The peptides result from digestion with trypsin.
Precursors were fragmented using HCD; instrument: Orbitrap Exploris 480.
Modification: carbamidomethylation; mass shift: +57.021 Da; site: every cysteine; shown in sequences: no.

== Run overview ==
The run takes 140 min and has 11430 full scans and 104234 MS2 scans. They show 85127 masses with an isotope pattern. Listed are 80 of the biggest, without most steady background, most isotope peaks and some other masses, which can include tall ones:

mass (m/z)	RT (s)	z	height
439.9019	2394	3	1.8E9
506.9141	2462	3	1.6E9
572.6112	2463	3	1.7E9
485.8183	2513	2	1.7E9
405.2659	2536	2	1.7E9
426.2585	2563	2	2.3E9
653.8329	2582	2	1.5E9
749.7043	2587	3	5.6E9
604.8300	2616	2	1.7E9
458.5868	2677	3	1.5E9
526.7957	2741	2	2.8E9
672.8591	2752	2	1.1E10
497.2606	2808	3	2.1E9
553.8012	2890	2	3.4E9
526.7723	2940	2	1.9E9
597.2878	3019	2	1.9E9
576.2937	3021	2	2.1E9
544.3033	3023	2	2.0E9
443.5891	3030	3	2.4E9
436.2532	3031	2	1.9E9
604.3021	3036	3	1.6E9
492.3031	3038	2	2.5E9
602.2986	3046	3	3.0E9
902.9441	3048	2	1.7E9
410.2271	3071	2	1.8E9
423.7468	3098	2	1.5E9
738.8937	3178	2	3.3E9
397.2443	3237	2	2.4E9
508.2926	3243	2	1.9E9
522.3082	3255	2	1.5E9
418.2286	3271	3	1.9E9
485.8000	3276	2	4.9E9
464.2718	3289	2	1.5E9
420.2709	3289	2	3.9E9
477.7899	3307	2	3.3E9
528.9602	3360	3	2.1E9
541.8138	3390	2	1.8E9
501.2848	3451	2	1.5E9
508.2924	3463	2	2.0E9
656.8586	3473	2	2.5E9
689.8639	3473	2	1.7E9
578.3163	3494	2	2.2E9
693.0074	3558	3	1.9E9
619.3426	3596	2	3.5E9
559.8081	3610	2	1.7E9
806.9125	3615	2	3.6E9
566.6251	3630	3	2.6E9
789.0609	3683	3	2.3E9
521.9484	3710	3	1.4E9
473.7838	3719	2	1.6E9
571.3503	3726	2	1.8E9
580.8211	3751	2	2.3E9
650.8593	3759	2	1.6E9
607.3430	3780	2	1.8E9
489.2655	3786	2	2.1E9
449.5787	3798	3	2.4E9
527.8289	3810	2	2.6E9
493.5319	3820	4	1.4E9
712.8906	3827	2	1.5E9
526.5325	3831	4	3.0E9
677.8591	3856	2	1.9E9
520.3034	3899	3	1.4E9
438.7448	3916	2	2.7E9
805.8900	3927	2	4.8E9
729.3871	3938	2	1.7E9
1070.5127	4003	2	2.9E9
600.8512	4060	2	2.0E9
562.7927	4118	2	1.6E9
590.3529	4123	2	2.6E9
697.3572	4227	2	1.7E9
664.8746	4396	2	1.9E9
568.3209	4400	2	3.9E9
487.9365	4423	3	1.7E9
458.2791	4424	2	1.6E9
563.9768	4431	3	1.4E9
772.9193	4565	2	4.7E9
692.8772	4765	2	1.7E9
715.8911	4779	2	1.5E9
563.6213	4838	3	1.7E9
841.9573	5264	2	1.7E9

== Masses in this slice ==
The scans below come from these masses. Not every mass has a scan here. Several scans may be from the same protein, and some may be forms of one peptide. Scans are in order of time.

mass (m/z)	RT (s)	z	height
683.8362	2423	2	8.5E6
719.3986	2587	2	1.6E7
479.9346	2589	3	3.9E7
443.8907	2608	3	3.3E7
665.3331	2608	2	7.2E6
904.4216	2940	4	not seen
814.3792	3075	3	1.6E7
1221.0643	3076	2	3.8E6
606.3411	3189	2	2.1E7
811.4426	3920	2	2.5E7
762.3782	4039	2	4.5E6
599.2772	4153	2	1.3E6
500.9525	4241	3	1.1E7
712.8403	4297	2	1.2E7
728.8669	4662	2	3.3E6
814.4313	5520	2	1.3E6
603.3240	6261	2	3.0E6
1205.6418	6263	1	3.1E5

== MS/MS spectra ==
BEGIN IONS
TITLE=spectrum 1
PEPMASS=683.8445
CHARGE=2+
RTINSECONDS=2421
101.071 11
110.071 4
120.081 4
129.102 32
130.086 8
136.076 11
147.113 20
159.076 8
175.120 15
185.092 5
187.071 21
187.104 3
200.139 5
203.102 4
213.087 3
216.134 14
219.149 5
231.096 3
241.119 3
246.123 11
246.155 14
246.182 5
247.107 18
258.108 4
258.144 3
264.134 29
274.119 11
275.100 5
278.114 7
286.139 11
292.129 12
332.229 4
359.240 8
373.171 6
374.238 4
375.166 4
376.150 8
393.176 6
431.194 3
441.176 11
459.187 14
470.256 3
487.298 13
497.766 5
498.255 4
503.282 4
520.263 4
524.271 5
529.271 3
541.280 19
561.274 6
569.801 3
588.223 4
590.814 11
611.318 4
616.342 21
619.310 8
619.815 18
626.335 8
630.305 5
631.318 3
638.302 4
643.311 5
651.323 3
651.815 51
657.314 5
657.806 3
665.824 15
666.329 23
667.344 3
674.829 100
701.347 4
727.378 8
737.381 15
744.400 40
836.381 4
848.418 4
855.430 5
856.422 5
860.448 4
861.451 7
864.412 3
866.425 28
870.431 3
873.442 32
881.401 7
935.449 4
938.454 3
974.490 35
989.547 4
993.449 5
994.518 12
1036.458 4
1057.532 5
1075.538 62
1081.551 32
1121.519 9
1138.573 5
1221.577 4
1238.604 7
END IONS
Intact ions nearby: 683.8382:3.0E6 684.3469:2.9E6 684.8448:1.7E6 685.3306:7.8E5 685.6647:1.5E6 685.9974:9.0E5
Leading candidate: DAVSKEAYEQVK (0.99)
Labelled peaks: {"101.071": "immonium Q", "129.102": "y1-H2O", "130.086": "y1-NH3", "136.076": "immonium Y", "147.113": "y1", "159.076": "a2", "187.071": "b2", "246.182": "y2", "258.144": "a3", "286.139": "b3", "373.171": "b4", "374.238": "y3", "497.766": "y8(2+)", "503.282": "y4", "541.280": "y9(2+)", "590.814": "y10(2+)", "626.335": "y11(2+)", "630.305": "b6", "701.347": "b7", "737.381": "y6", "848.418": "y7-H2O", "864.412": "b8", "866.425": "y7", "993.449": "b9", "994.518": "y8", "1081.551": "y9", "1121.519": "b10"}
Probably mixed in: QYTTEQEQIAR [z=2] - y1 175.120, y2 246.155, b2 292.129, y3 359.240, b3 393.176, y4 487.298, y5 616.342, y6 744.400, y7 873.442, y8 974.490, y9 1075.538, y10 1238.604

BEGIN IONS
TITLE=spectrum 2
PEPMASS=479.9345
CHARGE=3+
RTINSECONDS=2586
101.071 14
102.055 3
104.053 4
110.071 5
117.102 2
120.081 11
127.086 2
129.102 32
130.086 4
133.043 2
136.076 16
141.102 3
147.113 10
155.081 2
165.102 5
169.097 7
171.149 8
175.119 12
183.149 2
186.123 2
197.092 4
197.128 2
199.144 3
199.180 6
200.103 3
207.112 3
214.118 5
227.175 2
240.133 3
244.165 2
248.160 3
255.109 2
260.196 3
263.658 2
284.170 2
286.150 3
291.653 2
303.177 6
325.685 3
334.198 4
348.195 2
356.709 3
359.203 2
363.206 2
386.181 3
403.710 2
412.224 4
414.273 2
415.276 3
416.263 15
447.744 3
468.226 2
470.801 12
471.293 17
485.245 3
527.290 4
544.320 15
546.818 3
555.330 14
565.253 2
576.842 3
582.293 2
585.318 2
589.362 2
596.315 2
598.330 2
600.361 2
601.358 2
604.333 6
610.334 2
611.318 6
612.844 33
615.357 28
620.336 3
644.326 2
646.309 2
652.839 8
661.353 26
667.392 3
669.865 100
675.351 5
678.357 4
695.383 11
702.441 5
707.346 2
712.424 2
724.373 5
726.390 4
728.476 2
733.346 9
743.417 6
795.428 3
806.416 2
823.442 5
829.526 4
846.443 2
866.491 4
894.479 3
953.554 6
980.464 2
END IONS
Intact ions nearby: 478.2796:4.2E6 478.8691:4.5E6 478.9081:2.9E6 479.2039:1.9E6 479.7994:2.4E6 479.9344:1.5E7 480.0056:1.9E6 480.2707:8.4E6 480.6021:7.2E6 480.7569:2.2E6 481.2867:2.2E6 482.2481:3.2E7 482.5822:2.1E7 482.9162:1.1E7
Leading candidate: VNDRPLQAQLQR (0.99)
Labelled peaks: {"101.071": "immonium Q", "175.119": "y1", "186.123": "a2", "197.092": "b2-NH3", "200.103": "int QA", "214.118": "b2", "286.150": "y2-NH3", "291.653": "b5(2+)", "303.177": "y2", "348.195": "b6(2+)", "386.181": "int NDR", "403.710": "b7-NH3(2+)", "412.224": "b7(2+)", "416.263": "y3", "447.744": "b8(2+)", "485.245": "b4", "527.290": "y4-NH3", "544.320": "y4", "546.818": "y9-NH3(2+)", "555.330": "y9(2+)", "598.330": "y5-NH3", "604.333": "y10-NH3(2+)", "612.844": "y10(2+)", "615.357": "y5", "661.353": "y11-NH3(2+)", "667.392": "a6", "669.865": "y11(2+)", "678.357": "b6-NH3", "695.383": "b6", "726.390": "y6-NH3", "743.417": "y6", "806.416": "b7-NH3", "823.442": "b7", "894.479": "b8", "953.554": "y8"}

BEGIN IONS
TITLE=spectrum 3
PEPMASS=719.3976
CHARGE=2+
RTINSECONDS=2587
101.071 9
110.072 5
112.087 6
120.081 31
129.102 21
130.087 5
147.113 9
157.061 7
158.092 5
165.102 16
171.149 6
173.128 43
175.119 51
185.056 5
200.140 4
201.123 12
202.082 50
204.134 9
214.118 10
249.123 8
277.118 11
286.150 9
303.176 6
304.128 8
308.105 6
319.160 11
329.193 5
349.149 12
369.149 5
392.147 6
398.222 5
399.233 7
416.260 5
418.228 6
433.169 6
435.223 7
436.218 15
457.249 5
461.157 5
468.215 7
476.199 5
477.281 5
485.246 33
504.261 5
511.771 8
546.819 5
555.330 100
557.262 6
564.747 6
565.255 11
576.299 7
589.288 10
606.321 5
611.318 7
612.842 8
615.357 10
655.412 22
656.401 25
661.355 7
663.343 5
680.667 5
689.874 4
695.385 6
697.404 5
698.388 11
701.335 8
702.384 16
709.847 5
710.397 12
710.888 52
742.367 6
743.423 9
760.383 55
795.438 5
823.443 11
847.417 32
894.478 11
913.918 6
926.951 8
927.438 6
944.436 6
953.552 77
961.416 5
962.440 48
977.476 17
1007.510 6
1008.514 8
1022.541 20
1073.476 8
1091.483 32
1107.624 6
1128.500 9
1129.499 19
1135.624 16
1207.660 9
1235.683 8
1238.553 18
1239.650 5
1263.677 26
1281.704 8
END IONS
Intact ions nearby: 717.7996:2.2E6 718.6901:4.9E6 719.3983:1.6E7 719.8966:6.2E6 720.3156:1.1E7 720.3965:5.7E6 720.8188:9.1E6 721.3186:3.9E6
Same neutral mass as scan 2, at another charge and at about the same time. The peaks in common include scan 2's y1, y2, y3, y5, y6, y8, y9(2+) and y10(2+).
Leading candidate: VNDRPLQAQLQR (0.99)
Labelled peaks: {"101.071": "immonium Q", "112.087": "immonium R-NH3", "158.092": "y1-NH3", "175.119": "y1", "214.118": "b2", "286.150": "y2-NH3", "303.176": "y2", "399.233": "y3-NH3", "416.260": "y3", "457.249": "a4", "468.215": "b4-NH3", "477.281": "y8(2+)", "485.246": "b4", "511.771": "b9(2+)", "546.819": "y9-NH3(2+)", "555.330": "y9(2+)", "612.842": "y10(2+)", "615.357": "y5", "661.355": "y11-NH3(2+)", "695.385": "b6", "710.397": "parent-H2O(2+)", "710.888": "parent-NH3(2+)", "743.423": "y6", "823.443": "b7", "894.478": "b8", "953.552": "y8", "1022.541": "b9", "1107.624": "a10", "1135.624": "b10", "1207.660": "y10-NH3", "1235.683": "a11", "1263.677": "b11"}
Probably mixed in: SNFEDSPSGTVDGK [z=2] - y1 147.113, b2 202.082, y2 204.134, y3 319.160, b3 349.149, y4 418.228, y6 576.299, y8 760.383, y9 847.417, y10 962.440, y11 1091.483, y12 1238.553

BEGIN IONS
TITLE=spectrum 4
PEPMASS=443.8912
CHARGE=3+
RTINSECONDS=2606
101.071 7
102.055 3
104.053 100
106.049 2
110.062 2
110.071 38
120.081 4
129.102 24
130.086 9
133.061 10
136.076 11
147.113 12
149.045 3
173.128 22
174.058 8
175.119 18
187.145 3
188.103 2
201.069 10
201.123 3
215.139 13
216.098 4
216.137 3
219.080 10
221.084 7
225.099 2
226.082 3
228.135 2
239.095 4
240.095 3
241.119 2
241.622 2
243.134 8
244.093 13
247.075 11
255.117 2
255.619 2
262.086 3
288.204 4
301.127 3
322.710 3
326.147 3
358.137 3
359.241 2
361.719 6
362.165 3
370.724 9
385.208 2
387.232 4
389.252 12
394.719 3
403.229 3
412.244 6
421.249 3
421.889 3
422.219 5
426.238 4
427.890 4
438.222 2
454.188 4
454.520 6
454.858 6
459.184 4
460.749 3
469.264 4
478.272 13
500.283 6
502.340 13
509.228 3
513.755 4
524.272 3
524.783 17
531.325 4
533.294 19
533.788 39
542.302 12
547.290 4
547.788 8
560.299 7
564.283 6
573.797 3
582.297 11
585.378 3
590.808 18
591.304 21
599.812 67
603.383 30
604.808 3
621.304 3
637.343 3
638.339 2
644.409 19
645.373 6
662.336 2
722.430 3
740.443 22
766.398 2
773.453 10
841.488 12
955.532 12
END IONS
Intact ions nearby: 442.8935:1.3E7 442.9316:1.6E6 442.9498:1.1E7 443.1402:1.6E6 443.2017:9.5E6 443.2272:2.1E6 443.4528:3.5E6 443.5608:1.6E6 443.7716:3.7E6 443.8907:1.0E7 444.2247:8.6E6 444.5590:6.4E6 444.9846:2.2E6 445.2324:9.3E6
Leading candidate: MDQNTHTLTLR (0.99)
Labelled peaks: {"101.071": "immonium Q", "104.053": "immonium M", "110.071": "immonium H", "175.119": "y1", "187.145": "int TL-CO", "188.103": "int NT-CO", "215.139": "int TL", "216.098": "int NT", "219.080": "a2", "244.093": "int DQ", "247.075": "b2", "288.204": "y2", "358.137": "int DQN", "361.719": "y6-H2O(2+)", "370.724": "y6(2+)", "389.252": "y3", "412.244": "y7-H2O(2+)", "421.249": "y7(2+)", "438.222": "parent-NH3(3+)", "459.184": "int DQNT", "469.264": "y8-H2O(2+)", "478.272": "y8(2+)", "502.340": "y4", "533.294": "y9-H2O(2+)", "533.788": "y9-NH3(2+)", "542.302": "y9(2+)", "585.378": "y5-H2O", "590.808": "y10-H2O(2+)", "591.304": "y10-NH3(2+)", "599.812": "y10(2+)", "603.383": "y5", "722.430": "y6-H2O", "740.443": "y6", "841.488": "y7", "955.532": "y8"}

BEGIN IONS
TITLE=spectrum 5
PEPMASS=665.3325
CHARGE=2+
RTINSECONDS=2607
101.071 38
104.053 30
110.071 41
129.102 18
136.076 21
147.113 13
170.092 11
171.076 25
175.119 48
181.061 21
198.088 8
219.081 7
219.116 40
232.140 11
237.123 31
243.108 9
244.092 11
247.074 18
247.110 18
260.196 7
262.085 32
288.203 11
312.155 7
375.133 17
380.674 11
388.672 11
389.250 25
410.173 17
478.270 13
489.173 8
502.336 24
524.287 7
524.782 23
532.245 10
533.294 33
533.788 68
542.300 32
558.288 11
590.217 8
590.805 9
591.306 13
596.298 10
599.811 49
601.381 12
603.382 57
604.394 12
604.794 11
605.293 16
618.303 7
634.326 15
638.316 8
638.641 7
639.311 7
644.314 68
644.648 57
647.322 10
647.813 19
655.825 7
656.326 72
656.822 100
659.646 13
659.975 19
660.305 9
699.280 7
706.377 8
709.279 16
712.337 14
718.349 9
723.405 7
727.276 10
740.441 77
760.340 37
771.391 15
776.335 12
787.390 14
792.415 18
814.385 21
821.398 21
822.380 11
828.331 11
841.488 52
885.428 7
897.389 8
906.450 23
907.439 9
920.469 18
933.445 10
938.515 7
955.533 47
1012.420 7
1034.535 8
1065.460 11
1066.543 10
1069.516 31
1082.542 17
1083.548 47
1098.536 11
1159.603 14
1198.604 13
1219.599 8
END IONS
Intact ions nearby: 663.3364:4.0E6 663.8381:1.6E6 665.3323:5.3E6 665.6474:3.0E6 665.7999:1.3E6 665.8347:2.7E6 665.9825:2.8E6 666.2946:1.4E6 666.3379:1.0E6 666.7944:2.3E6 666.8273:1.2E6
The same neutral mass as scan 4, at another charge and at about the same time. Shared peaks include scan 4's y4, y5, y6, y7, y8, y8(2+), y9(2+) and y10(2+).
Leading candidate: MDQNTHTLTLR (0.99)
Labelled peaks: {"101.071": "immonium Q", "104.053": "immonium M", "110.071": "immonium H", "175.119": "y1", "219.081": "a2", "243.108": "int QN", "244.092": "int DQ", "247.074": "b2", "288.203": "y2", "375.133": "b3", "389.250": "y3", "478.270": "y8(2+)", "489.173": "b4", "502.336": "y4", "533.294": "y9-H2O(2+)", "533.788": "y9-NH3(2+)", "542.300": "y9(2+)", "590.217": "b5", "590.805": "y10-H2O(2+)", "591.306": "y10-NH3(2+)", "599.811": "y10(2+)", "603.382": "y5", "656.326": "parent-H2O(2+)", "656.822": "parent-NH3(2+)", "709.279": "b6-H2O", "723.405": "y6-NH3", "727.276": "b6", "740.441": "y6", "828.331": "b7", "841.488": "y7", "938.515": "y8-NH3", "955.533": "y8", "1198.604": "y10"}
Probably mixed in: NRGVVM[+15.9949]NPVDHPMGGGEGR [z=3] - y2 232.140, y6 532.245, y8 760.340, b7 787.390, y10 1012.420, b10 1098.536

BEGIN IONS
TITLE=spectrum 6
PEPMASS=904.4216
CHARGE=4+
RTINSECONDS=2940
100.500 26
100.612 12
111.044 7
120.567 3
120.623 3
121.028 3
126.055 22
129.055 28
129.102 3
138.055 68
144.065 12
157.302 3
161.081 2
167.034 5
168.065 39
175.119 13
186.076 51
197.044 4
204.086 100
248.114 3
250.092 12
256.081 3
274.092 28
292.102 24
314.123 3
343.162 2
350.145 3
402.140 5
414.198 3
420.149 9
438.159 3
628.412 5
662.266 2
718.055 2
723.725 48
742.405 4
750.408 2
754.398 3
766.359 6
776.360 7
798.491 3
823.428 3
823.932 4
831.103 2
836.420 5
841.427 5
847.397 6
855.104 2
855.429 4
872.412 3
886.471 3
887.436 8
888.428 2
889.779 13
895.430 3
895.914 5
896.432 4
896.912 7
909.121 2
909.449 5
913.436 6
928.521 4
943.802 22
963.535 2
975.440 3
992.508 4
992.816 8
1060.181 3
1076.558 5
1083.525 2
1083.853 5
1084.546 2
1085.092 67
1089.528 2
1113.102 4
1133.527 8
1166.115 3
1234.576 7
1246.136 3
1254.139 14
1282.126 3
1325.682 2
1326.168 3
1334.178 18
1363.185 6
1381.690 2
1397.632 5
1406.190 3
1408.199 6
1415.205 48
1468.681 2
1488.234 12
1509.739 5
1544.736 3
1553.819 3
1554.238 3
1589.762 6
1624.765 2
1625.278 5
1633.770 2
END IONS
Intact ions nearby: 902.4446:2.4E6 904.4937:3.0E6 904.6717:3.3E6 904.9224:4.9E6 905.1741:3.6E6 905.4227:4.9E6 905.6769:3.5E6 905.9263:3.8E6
Leading candidate: unknown

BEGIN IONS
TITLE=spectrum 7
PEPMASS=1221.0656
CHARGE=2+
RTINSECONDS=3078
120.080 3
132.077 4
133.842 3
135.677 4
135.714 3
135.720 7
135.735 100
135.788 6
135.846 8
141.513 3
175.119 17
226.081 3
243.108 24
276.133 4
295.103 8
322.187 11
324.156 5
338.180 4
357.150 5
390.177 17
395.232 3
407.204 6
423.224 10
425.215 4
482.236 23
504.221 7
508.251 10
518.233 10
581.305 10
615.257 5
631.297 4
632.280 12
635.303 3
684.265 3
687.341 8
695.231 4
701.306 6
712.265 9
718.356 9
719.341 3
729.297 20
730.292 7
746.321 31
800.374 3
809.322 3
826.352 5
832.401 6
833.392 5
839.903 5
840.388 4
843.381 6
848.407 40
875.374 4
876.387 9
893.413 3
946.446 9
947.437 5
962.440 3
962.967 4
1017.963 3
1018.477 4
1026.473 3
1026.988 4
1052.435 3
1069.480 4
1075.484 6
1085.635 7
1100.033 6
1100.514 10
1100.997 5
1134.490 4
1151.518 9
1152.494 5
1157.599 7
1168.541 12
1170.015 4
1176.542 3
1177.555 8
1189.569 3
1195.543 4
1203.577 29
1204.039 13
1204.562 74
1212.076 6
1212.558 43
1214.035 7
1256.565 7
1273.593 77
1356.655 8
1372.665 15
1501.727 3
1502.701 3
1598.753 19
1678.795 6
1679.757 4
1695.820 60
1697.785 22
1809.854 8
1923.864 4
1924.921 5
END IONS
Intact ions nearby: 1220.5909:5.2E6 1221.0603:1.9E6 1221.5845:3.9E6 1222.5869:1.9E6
Leading candidate: NQFQNNPPEVPTENNHVGSYR (0.99)
Labelled peaks: {"120.080": "immonium F", "175.119": "y1", "226.081": "b2-NH3", "243.108": "b2", "276.133": "int QF", "324.156": "int PPE", "338.180": "y2", "357.150": "int QNN", "390.177": "b3", "407.204": "y3-H2O", "423.224": "int PPEV", "425.215": "y3", "482.236": "y4", "504.221": "int FQNN", "518.233": "b4", "581.305": "y5", "615.257": "b5-NH3", "632.280": "b5", "718.356": "y6", "729.297": "b6-NH3", "746.321": "b6", "826.352": "b7-NH3", "832.401": "y7", "839.903": "y15-NH3(2+)", "843.381": "b7", "848.407": "y15(2+)", "946.446": "y8", "962.440": "y17(2+)", "1017.963": "y18-NH3(2+)", "1026.473": "y18(2+)", "1052.435": "b9-NH3", "1069.480": "b9", "1075.484": "y9", "1100.033": "y19(2+)", "1151.518": "b10-NH3", "1168.541": "b10", "1176.542": "y10", "1212.076": "parent-H2O(2+)", "1212.558": "parent-NH3(2+)", "1256.565": "y11-NH3", "1273.593": "y11", "1372.665": "y12", "1501.727": "y13", "1598.753": "y14", "1678.795": "y15-NH3", "1695.820": "y15", "1809.854": "y16", "1923.864": "y17"}

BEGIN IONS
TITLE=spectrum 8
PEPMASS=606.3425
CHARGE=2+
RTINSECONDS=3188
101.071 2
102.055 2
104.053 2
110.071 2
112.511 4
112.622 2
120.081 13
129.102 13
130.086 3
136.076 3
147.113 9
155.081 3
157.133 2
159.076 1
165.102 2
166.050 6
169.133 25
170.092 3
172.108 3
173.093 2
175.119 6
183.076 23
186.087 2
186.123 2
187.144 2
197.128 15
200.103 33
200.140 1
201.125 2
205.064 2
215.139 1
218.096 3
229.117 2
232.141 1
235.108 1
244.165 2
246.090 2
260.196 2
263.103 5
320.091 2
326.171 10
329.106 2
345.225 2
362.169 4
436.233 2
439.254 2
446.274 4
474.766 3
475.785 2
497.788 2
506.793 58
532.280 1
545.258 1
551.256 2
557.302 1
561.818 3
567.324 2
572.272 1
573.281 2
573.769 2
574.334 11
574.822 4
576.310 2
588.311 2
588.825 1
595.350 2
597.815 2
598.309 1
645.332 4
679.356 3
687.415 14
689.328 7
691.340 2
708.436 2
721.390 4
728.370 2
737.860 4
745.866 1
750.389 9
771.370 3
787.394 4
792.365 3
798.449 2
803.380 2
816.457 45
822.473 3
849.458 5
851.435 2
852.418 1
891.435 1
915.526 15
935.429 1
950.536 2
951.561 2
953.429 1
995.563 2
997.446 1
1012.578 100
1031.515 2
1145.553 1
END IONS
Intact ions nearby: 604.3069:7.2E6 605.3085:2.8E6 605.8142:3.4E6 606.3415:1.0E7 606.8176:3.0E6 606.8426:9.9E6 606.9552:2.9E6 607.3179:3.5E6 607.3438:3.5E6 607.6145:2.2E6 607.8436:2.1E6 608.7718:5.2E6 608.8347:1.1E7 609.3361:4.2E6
Leading candidate: AQPVEIQTGIR (0.99)
Labelled peaks: {"101.071": "immonium Q", "102.055": "immonium E", "159.076": "int TG", "169.133": "int PV-CO", "172.108": "a2", "175.119": "y1", "183.076": "b2-NH3", "197.128": "int PV", "200.103": "b2", "201.125": "int VE-CO", "229.117": "int VE", "326.171": "int PVE", "345.225": "y3", "439.254": "int PVEI", "446.274": "y4", "497.788": "y9-H2O(2+)", "506.793": "y9(2+)", "557.302": "y5-NH3", "561.818": "y10-H2O(2+)", "574.334": "y5", "687.415": "y6", "798.449": "y7-H2O", "816.457": "y7", "915.526": "y8", "1012.578": "y9"}
Probably mixed in: M[+15.9949]GDVM[+15.9949]GDLQGR [z=2] - b2 205.064, y2 232.141, b3 320.091, y5 588.311, y6 645.332, y7 792.365, y8 891.435

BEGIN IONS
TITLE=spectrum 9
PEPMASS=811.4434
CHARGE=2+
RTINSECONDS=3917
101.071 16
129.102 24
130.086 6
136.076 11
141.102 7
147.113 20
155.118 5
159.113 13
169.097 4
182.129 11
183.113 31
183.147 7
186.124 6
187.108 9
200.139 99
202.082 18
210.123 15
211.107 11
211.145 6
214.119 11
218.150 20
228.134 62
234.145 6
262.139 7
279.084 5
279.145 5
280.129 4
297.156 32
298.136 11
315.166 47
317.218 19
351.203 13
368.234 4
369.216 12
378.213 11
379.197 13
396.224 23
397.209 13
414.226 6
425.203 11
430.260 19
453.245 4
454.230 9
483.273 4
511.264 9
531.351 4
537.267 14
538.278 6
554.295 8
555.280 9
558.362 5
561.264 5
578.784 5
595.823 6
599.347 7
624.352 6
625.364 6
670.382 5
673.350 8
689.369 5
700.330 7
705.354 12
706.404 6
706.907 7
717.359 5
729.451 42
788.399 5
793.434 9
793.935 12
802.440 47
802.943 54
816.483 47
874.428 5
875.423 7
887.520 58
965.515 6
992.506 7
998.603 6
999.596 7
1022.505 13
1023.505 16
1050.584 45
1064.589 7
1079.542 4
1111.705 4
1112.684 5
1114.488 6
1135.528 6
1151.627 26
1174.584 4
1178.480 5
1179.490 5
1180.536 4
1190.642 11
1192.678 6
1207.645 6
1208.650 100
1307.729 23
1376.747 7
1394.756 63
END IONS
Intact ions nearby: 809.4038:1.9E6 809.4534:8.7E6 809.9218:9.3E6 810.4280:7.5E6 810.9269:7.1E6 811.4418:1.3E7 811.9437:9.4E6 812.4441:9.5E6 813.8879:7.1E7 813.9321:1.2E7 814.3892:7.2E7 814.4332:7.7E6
Leading candidate: QVSVGTYASPTTIVAK (0.99)
Labelled peaks: {"101.071": "a1", "129.102": "y1-H2O", "130.086": "y1-NH3", "136.076": "immonium Y", "147.113": "y1", "159.113": "int VS-CO", "169.097": "int VS-H2O", "187.108": "int VS", "200.139": "a2", "210.123": "b2-H2O", "211.107": "b2-NH3", "218.150": "y2", "228.134": "b2", "297.156": "b3-H2O", "298.136": "b3-NH3", "315.166": "b3", "317.218": "y3", "396.224": "b4-H2O", "397.209": "b4-NH3", "453.245": "b5-H2O", "454.230": "b5-NH3", "531.351": "y5", "554.295": "b6-H2O", "555.280": "b6-NH3", "595.823": "y12-H2O(2+)", "689.369": "y14-NH3(2+)", "717.359": "b7-H2O", "729.451": "y7", "788.399": "b8-H2O", "802.440": "parent-H2O(2+)", "802.943": "parent-H2O(2+) iso1", "816.483": "y8", "875.423": "b9-H2O", "887.520": "y9", "1050.584": "y10", "1151.627": "y11", "1174.584": "b12-H2O", "1190.642": "y12-H2O", "1208.650": "y12", "1307.729": "y13", "1376.747": "y14-H2O", "1394.756": "y14"}

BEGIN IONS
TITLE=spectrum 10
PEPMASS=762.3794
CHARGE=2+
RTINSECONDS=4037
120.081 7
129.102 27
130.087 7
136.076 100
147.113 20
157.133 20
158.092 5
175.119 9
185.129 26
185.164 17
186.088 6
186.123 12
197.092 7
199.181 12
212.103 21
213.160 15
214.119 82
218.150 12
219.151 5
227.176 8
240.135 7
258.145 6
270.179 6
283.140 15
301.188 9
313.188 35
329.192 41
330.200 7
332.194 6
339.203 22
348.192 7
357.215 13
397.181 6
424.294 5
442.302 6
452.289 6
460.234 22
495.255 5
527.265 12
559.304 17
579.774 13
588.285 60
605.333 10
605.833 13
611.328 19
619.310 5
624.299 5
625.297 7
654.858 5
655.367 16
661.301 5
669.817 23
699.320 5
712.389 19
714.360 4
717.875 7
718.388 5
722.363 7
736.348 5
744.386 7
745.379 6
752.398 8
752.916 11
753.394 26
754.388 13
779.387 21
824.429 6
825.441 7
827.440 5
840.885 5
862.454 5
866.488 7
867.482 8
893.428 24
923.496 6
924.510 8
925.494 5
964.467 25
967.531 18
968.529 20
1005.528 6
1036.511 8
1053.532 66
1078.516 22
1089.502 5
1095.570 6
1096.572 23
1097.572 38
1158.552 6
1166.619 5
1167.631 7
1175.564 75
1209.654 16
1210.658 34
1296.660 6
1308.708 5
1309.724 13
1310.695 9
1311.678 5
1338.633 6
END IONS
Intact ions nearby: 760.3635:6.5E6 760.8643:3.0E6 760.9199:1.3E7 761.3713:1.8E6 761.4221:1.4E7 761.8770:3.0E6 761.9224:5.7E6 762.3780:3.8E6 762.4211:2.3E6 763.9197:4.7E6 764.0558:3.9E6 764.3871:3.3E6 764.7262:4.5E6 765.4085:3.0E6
Leading candidate: ALYPNANGYVMPGR with an M+1 precursor (0.99)
Labelled peaks: {"136.076": "immonium Y", "157.133": "a2", "158.092": "y1-NH3", "175.119": "y1", "185.129": "b2", "283.140": "int PNA", "329.192": "y3", "348.192": "b3", "397.181": "int PNAN", "460.234": "y4", "559.304": "y5", "579.774": "y11-NH3(2+)", "588.285": "y11(2+)", "661.301": "y12-NH3(2+)", "669.817": "y12(2+)", "722.363": "y6", "779.387": "y7", "893.428": "y8", "1078.516": "y10", "1175.564": "y11", "1338.633": "y12"}

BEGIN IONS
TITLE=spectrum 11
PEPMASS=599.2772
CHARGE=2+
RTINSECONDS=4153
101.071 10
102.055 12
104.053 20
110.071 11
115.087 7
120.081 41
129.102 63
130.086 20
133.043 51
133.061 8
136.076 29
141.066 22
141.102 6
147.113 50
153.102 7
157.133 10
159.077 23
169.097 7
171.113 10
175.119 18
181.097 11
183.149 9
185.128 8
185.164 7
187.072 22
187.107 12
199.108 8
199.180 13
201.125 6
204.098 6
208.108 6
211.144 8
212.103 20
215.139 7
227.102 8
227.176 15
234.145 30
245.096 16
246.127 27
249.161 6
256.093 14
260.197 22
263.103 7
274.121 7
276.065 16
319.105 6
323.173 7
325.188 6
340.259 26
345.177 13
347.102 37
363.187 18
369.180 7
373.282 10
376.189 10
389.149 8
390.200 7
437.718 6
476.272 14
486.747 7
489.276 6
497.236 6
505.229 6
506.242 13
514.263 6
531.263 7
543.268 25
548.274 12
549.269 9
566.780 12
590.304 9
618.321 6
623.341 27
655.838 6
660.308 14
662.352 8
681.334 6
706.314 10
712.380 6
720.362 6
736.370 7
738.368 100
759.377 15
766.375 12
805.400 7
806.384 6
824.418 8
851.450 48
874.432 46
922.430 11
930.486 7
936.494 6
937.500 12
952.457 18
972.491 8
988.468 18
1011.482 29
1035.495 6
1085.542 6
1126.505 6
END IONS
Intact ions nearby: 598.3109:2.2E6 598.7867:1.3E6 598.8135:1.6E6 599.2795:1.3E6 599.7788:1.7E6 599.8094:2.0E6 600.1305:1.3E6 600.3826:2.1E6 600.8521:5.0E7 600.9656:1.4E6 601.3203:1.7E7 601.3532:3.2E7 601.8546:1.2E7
Leading candidate: ADCIDFLESK (0.99)
Labelled peaks: {"102.055": "immonium E", "120.081": "immonium F", "129.102": "y1-H2O", "130.086": "y1-NH3", "133.043": "immonium C(cam)", "147.113": "y1", "159.077": "a2", "187.072": "b2", "234.145": "y2", "319.105": "a3", "345.177": "y3-H2O", "347.102": "b3", "363.187": "y3", "376.189": "int IDF", "389.149": "int DCI", "390.200": "int FLE", "476.272": "y4", "497.236": "y8-H2O(2+)", "505.229": "int DFLE", "506.242": "y8(2+)", "623.341": "y5", "720.362": "y6-H2O", "738.368": "y6", "851.450": "y7", "1011.482": "y8", "1126.505": "y9"}
Probably mixed in: LPNPDLSWEK [z=2] - b2 211.144, b3 325.188, y4 549.269, y5 662.352, y7 874.432, y8 988.468

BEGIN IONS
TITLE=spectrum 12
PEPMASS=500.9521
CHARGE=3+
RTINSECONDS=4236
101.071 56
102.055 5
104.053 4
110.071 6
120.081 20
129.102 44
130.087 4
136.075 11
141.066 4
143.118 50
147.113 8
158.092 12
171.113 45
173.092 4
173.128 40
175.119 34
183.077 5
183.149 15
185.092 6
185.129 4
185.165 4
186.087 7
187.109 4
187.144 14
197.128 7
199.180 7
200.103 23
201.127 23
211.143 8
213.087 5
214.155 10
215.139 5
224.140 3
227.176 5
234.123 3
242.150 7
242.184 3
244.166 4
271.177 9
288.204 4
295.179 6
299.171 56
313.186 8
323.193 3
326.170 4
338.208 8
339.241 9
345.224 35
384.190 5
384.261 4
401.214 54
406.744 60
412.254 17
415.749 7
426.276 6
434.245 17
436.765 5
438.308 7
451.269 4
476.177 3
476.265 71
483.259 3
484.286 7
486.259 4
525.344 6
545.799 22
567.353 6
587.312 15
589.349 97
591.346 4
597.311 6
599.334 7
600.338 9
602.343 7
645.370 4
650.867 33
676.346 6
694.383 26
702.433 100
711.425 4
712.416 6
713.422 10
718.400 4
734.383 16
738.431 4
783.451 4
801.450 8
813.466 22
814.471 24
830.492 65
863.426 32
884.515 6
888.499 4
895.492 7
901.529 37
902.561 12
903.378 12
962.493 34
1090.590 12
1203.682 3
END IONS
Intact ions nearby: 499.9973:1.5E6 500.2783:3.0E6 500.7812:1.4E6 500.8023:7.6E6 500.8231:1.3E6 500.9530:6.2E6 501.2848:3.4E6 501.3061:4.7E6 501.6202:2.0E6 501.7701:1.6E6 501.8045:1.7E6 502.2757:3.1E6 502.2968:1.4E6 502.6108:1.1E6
Leading candidate: ISPLKVEFSVPER (0.99)
Labelled peaks: {"102.055": "immonium E", "120.081": "immonium F", "158.092": "y1-NH3", "173.128": "a2", "175.119": "y1", "326.170": "int VPE", "339.241": "int PLK", "384.190": "y3-NH3", "401.214": "y3", "434.245": "y11(3+)", "438.308": "int PLKV", "483.259": "y4-NH3", "545.799": "y9(2+)", "567.353": "int PLKVE", "587.312": "y5", "602.343": "y10(2+)", "650.867": "y11(2+)", "694.383": "y12(2+)", "734.383": "y6", "863.426": "y7", "962.493": "y8", "1090.590": "y9", "1203.682": "y10"}
Probably mixed in: VAQLIMGLR [z=2] - b2 171.113, y2 288.204, b3 299.171, y3 345.224, b4 412.254, y4 476.265, y5 589.349, y6 702.433, y7 830.492, y8 901.529

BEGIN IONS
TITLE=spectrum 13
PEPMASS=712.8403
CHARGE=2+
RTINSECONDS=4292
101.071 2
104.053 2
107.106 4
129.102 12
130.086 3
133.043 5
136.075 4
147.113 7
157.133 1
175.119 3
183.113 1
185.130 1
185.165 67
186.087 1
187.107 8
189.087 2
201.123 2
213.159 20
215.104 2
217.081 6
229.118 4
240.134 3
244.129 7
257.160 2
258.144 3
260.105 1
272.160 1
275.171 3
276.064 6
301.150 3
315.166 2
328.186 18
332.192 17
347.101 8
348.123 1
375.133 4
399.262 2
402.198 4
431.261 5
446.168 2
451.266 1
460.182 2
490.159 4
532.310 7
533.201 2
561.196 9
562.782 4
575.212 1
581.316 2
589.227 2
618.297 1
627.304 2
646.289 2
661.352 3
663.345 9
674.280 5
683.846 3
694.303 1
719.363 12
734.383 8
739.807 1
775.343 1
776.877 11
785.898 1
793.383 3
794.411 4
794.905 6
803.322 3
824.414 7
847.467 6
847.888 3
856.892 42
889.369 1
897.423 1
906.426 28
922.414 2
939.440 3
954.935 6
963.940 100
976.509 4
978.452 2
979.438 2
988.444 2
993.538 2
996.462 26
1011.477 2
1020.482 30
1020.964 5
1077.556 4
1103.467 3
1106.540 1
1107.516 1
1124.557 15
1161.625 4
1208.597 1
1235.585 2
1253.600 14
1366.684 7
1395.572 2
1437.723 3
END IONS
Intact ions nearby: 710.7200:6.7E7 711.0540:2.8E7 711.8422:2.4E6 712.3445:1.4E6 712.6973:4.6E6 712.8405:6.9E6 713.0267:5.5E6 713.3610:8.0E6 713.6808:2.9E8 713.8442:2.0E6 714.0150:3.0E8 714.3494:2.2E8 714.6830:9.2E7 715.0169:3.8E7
Leading candidate: SEMTELAPDYIR (0.90)
Labelled peaks: {"104.053": "immonium M", "136.075": "immonium Y", "175.119": "y1", "189.087": "a2", "217.081": "b2", "348.123": "b3", "451.266": "y3", "663.345": "y5", "734.383": "y6", "847.467": "y7", "976.509": "y8", "1077.556": "y9", "1208.597": "y10"}
Probably mixed in: VLDVCDALEKGDYETVGQK [z=3] - y1 147.113, b2 213.159, y2 275.171, b3 328.186, y3 332.192, y4 431.261, y5 532.310, y6 661.352, y7 824.414, y8 939.440, y9 996.462, y10 1124.557, y11 1253.600, y12 1366.684, y13 1437.723

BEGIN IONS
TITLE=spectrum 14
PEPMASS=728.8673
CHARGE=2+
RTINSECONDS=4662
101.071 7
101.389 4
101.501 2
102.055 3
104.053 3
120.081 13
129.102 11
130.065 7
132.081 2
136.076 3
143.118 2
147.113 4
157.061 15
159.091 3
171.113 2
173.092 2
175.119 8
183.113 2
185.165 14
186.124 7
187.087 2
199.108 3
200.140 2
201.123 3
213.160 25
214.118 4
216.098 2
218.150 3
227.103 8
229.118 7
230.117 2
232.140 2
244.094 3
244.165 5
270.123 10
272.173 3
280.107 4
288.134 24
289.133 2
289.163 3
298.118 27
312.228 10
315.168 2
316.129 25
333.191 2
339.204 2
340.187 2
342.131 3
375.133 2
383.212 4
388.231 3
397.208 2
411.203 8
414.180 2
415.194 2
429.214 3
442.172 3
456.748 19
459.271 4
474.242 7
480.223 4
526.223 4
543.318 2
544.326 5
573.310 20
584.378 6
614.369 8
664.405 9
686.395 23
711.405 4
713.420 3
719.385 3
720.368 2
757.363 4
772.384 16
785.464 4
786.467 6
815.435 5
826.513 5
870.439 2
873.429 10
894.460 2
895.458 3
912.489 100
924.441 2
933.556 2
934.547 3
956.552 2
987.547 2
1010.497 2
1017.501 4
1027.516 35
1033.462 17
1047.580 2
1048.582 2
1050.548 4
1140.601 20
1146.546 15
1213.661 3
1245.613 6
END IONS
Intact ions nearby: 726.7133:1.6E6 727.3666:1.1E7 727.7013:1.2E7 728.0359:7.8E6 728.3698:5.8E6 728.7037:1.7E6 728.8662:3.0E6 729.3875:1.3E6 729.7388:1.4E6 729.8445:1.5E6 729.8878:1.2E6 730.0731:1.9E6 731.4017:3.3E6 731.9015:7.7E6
Leading candidate: EWLDPEINAVNR with an M+1 precursor (0.99)
Labelled peaks: {"102.055": "a1", "143.118": "int AV-CO", "159.091": "immonium W", "171.113": "int AV", "175.119": "y1", "186.124": "int VN-CO", "199.108": "int PE-CO", "201.123": "int LD-CO", "214.118": "int VN", "227.103": "int PE", "229.118": "int LD", "288.134": "a2", "289.163": "y2", "298.118": "b2-H2O", "316.129": "b2", "340.187": "int PEI", "342.131": "int DPE", "388.231": "y3", "411.203": "b3-H2O", "429.214": "b3", "456.748": "y8(2+)", "459.271": "y4", "573.310": "y5", "686.395": "y6", "815.435": "y7", "895.458": "y8-NH3", "912.489": "y8", "1010.497": "y9-NH3", "1027.516": "y9", "1140.601": "y10"}

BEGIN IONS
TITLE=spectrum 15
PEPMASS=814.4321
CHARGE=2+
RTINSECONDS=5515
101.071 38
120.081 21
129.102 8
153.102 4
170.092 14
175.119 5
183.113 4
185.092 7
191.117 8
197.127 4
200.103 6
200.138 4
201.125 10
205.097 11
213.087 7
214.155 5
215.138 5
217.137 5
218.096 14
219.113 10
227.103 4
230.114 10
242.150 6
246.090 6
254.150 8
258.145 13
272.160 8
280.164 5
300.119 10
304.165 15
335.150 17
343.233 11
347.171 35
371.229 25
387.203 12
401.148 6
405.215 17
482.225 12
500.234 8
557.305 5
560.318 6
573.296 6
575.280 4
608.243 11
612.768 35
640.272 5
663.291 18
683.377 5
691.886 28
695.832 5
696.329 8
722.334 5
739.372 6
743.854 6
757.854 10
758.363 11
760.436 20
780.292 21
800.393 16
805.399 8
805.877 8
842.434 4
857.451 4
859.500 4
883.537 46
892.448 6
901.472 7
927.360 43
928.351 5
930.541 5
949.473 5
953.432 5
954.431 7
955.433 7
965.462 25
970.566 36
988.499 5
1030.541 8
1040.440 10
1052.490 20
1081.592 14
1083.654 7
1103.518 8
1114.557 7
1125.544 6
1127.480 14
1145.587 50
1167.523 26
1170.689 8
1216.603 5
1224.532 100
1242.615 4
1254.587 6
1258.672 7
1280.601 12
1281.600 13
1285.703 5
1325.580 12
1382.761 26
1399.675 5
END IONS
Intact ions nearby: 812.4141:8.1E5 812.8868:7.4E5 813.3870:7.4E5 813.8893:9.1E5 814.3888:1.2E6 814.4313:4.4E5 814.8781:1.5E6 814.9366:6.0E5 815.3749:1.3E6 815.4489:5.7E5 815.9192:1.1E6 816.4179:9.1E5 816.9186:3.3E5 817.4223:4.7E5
Leading candidate: NMPDSLSPLLTAVNR (0.90)
Labelled peaks: {"175.119": "y1", "218.096": "a2", "246.090": "b2", "560.318": "y5", "640.272": "b6-H2O", "683.377": "y13-NH3(2+)", "691.886": "y13(2+)", "883.537": "y8", "970.566": "y9", "1083.654": "y10", "1170.689": "y11", "1285.703": "y12", "1382.761": "y13"}
Probably mixed in: FGVTPSIFGDASDCR [z=2] - b2 205.097, b3 304.165, y2 335.150, b4 405.215, y5 608.243, y7 780.292, y8 927.360, y9 1040.440, y10 1127.480, y11 1224.532, y12 1325.580

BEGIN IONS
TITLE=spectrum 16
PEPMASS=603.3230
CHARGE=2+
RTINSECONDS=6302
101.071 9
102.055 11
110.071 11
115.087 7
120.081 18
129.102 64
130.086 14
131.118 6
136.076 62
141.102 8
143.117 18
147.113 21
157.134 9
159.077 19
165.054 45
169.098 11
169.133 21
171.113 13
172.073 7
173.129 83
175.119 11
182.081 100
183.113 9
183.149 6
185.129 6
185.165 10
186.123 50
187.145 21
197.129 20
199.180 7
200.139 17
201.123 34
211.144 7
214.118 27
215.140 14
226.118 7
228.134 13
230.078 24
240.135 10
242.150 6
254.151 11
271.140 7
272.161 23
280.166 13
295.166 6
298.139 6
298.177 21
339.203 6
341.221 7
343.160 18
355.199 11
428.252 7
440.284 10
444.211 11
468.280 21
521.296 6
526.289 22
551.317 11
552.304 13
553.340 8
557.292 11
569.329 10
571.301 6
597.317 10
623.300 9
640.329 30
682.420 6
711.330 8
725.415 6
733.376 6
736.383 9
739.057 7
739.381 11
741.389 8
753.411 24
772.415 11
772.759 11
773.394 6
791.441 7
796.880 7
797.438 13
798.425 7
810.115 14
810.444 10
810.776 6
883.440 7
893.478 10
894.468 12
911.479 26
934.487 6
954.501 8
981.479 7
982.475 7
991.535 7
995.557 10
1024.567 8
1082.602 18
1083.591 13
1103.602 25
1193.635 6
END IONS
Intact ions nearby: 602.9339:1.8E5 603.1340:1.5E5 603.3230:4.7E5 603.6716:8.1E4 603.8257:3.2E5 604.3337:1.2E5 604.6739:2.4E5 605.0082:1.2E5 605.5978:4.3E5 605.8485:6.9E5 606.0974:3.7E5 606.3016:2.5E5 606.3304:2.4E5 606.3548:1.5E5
Leading candidate: TGLPVTLDNIY (0.99)
Labelled peaks: {"136.076": "immonium Y", "159.077": "b2", "182.081": "y1", "254.151": "b3-H2O", "272.161": "b3", "280.166": "int PVT-H2O", "295.166": "y2", "298.177": "int PVT", "343.160": "int LDN", "440.284": "a5", "444.211": "int TLDN", "468.280": "b5", "526.289": "int PVTLD", "551.317": "b6-H2O", "569.329": "b6", "640.329": "int PVTLDN", "682.420": "b7", "797.438": "b8", "893.478": "b9-H2O", "894.468": "b9-NH3", "911.479": "b9", "934.487": "y8", "1024.567": "b10"}

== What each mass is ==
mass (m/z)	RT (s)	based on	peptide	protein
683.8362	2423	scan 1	DAVSKEAYEQVK	Multidrug resistance protein MdtE (A0A6N2VKF1)
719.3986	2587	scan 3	VNDRPLQAQLQR	Multidrug resistance protein MdtE (A0A6N2VKF1)
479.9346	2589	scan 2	VNDRPLQAQLQR	Multidrug resistance protein MdtE (A0A6N2VKF1)
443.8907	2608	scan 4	MDQNTHTLTLR	Multidrug resistance protein MdtE (A0A6N2VKF1)
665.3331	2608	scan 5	MDQNTHTLTLR	Multidrug resistance protein MdtE (A0A6N2VKF1)
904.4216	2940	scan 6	unassigned	-
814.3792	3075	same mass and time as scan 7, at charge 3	NQFQNNPPEVPTENNHVGSYR	Beta-galactosidase (A0A3E4KYS7)
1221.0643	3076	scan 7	NQFQNNPPEVPTENNHVGSYR	Beta-galactosidase (A0A3E4KYS7)
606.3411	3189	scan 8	AQPVEIQTGIR	Multidrug resistance protein MdtE (A0A6N2VKF1)
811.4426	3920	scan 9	QVSVGTYASPTTIVAK	Multidrug resistance protein MdtE (A0A6N2VKF1)
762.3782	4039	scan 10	ALYPNANGYVMPGR with an M+1 precursor	Multidrug resistance protein MdtE (A0A6N2VKF1)
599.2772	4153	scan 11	ADCIDFLESK	DUF3256 family protein (A0AAQ0LNS1)
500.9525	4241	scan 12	ISPLKVEFSVPER	Multidrug resistance protein MdtE (A0A6N2VKF1)
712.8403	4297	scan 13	SEMTELAPDYIR	DUF3256 family protein (A0AAQ0LNS1)
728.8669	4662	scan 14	EWLDPEINAVNR with an M+1 precursor	Beta-galactosidase (A0A3E4KYS7)
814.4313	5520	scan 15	NMPDSLSPLLTAVNR	DUF3256 family protein (A0AAQ0LNS1)
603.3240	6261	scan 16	TGLPVTLDNIY	Multidrug resistance protein MdtE (A0A6N2VKF1)
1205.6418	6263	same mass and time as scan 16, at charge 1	TGLPVTLDNIY	Multidrug resistance protein MdtE (A0A6N2VKF1)

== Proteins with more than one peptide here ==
- Scans 1, 2, 3, 4, 5, 8, 9, 10, 12 and 16: 8 peptides of Multidrug resistance protein MdtE (mdtE_2, A0A6N2VKF1, Bacteroides intestinalis). These scans cover residues 108-119, 141-152, 186-201, 205-217, 250-274, 313-323 and 350-360 of its 360 residues.
- Scans 7 and 14: 2 peptides of Beta-galactosidase (DWX27_15855, A0A3E4KYS7, Bacteroides intestinalis). These scans cover residues 24-35 and 122-142 of its 1031 residues.
- Scans 11, 13 and 15: 3 peptides of DUF3256 family protein (DWX27_08945, A0AAQ0LNS1, Bacteroides intestinalis). These scans cover residues 30-54 and 67-78 of its 218 residues.